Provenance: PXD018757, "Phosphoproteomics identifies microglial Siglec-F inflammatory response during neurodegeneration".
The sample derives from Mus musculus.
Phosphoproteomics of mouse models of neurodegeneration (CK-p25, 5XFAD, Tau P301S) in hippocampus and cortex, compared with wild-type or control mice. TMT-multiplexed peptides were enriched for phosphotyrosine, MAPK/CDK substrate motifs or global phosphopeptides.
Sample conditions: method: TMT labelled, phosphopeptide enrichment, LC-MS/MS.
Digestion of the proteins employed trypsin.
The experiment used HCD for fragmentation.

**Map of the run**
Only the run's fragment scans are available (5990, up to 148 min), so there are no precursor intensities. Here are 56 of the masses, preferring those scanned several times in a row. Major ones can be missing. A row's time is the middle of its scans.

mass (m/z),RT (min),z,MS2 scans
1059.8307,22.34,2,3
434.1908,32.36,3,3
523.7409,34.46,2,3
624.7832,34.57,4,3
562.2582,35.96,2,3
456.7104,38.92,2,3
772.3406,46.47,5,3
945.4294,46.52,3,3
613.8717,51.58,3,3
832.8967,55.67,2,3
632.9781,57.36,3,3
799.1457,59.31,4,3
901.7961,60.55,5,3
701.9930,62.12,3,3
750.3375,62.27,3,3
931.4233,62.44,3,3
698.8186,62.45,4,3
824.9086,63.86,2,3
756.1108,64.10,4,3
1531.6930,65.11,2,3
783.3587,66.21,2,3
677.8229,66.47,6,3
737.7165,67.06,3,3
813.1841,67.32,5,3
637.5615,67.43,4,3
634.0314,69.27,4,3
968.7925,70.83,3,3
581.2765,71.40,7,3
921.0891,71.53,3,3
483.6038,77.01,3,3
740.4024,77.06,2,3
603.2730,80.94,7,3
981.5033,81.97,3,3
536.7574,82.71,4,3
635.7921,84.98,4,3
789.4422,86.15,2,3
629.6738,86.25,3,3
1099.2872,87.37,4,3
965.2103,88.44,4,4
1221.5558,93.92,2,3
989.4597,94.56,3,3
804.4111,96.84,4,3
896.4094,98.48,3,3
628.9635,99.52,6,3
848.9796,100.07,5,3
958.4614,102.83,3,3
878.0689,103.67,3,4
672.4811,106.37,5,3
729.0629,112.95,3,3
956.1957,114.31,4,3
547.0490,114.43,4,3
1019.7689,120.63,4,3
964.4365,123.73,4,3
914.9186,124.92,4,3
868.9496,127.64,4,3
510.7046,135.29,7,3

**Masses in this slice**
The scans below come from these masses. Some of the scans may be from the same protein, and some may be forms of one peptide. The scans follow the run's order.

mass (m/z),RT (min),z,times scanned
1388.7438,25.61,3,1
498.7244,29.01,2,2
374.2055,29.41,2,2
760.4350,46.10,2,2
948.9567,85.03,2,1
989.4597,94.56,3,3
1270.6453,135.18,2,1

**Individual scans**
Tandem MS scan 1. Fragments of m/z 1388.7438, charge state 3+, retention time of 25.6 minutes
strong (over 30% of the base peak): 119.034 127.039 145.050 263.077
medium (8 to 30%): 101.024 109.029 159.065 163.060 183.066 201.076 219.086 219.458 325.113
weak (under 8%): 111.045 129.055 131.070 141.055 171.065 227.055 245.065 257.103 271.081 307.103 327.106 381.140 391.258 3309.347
Rank 1: no confident match

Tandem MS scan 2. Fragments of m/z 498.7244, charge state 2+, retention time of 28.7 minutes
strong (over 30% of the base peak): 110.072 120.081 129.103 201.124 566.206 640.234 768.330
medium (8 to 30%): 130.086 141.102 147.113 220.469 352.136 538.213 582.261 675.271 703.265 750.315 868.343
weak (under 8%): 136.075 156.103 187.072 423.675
Rank 1: KAQMC(+57.02)C(+57.02)AK
Reliability: 0.85
Not ruled out: n/a
Source protein: Tumor necrosis factor receptor superfamily member 1B (Tnfrsf1b, P25119)
Ions assigned:
129.10 → y1-H2O
130.09 → y1-NH3
147.11 → y1
201.12 → y2-NH3
538.21 → y4
868.34 → y7

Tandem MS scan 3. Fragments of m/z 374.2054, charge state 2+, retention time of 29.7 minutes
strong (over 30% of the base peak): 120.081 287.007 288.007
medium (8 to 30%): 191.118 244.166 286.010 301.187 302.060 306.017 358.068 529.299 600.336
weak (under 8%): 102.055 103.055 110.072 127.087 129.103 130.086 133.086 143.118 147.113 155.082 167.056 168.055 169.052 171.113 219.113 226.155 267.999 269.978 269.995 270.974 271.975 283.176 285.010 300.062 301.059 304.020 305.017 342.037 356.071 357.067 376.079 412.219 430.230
Rank 1: FASPTPK
Reliability: 0.70
Not ruled out: n/a
Source protein: E3 ubiquitin-protein ligase MYCBP2 (Mycbp2, Q7TPH6), if the peptide is right
Ions assigned:
120.08 → imm F
129.10 → y1-H2O
130.09 → y1-NH3
147.11 → y1
191.12 → a2
219.11 → b2
226.16 → y2-H2O
244.17 → y2
529.30 → y5
600.34 → y6

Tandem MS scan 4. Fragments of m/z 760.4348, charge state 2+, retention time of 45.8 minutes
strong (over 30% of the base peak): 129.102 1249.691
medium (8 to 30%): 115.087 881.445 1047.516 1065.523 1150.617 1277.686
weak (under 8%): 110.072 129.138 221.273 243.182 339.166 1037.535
Rank 1: KQIFQQLTERTK
Reliability: 0.60
Not ruled out: n/a
Source protein: Tectonin beta-propeller repeat-containing protein 1 (Tecpr1, Q80VP0), if the peptide is right
Ions assigned:
129.10 → y1-H2O
1150.62 → y9

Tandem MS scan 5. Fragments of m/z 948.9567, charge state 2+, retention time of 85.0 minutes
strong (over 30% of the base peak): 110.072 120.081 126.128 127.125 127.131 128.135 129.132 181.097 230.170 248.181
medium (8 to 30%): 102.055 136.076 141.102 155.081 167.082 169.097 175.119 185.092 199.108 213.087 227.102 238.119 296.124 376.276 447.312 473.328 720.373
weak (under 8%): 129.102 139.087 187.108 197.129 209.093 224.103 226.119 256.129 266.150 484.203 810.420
Rank 1: unassigned

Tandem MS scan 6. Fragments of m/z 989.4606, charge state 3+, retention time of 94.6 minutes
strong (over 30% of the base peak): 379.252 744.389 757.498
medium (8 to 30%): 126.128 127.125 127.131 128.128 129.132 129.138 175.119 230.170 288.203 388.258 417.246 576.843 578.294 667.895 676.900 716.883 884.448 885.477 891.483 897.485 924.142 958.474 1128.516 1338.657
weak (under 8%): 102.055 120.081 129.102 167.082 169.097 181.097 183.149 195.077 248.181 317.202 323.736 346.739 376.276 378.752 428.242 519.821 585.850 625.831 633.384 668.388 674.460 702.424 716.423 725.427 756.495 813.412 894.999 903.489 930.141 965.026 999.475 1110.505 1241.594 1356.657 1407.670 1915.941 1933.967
Rank 1: not identified

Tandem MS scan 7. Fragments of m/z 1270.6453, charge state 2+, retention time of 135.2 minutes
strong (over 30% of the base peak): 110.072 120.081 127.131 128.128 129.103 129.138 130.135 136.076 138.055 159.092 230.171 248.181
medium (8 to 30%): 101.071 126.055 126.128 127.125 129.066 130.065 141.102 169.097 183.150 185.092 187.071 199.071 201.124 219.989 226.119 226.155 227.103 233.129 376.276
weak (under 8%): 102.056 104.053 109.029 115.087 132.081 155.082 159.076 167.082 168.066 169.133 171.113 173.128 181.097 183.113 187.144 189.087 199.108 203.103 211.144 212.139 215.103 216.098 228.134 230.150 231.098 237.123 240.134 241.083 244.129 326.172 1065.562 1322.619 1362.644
Rank 1: unknown

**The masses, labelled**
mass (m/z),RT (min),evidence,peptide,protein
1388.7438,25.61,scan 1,unknown,-
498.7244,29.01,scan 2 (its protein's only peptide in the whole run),KAQMC(+57.02)C(+57.02)AK,Tnfrsf1b (rests on one peptide)
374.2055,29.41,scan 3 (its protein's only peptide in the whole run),FASPTPK (uncertain),"Mycbp2, if the peptide is right (rests on one peptide)"
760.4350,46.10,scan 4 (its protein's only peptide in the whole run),KQIFQQLTERTK (uncertain),"Tecpr1, if the peptide is right (rests on one peptide)"
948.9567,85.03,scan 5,unknown,-
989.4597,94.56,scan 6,unknown,-
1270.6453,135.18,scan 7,unknown,-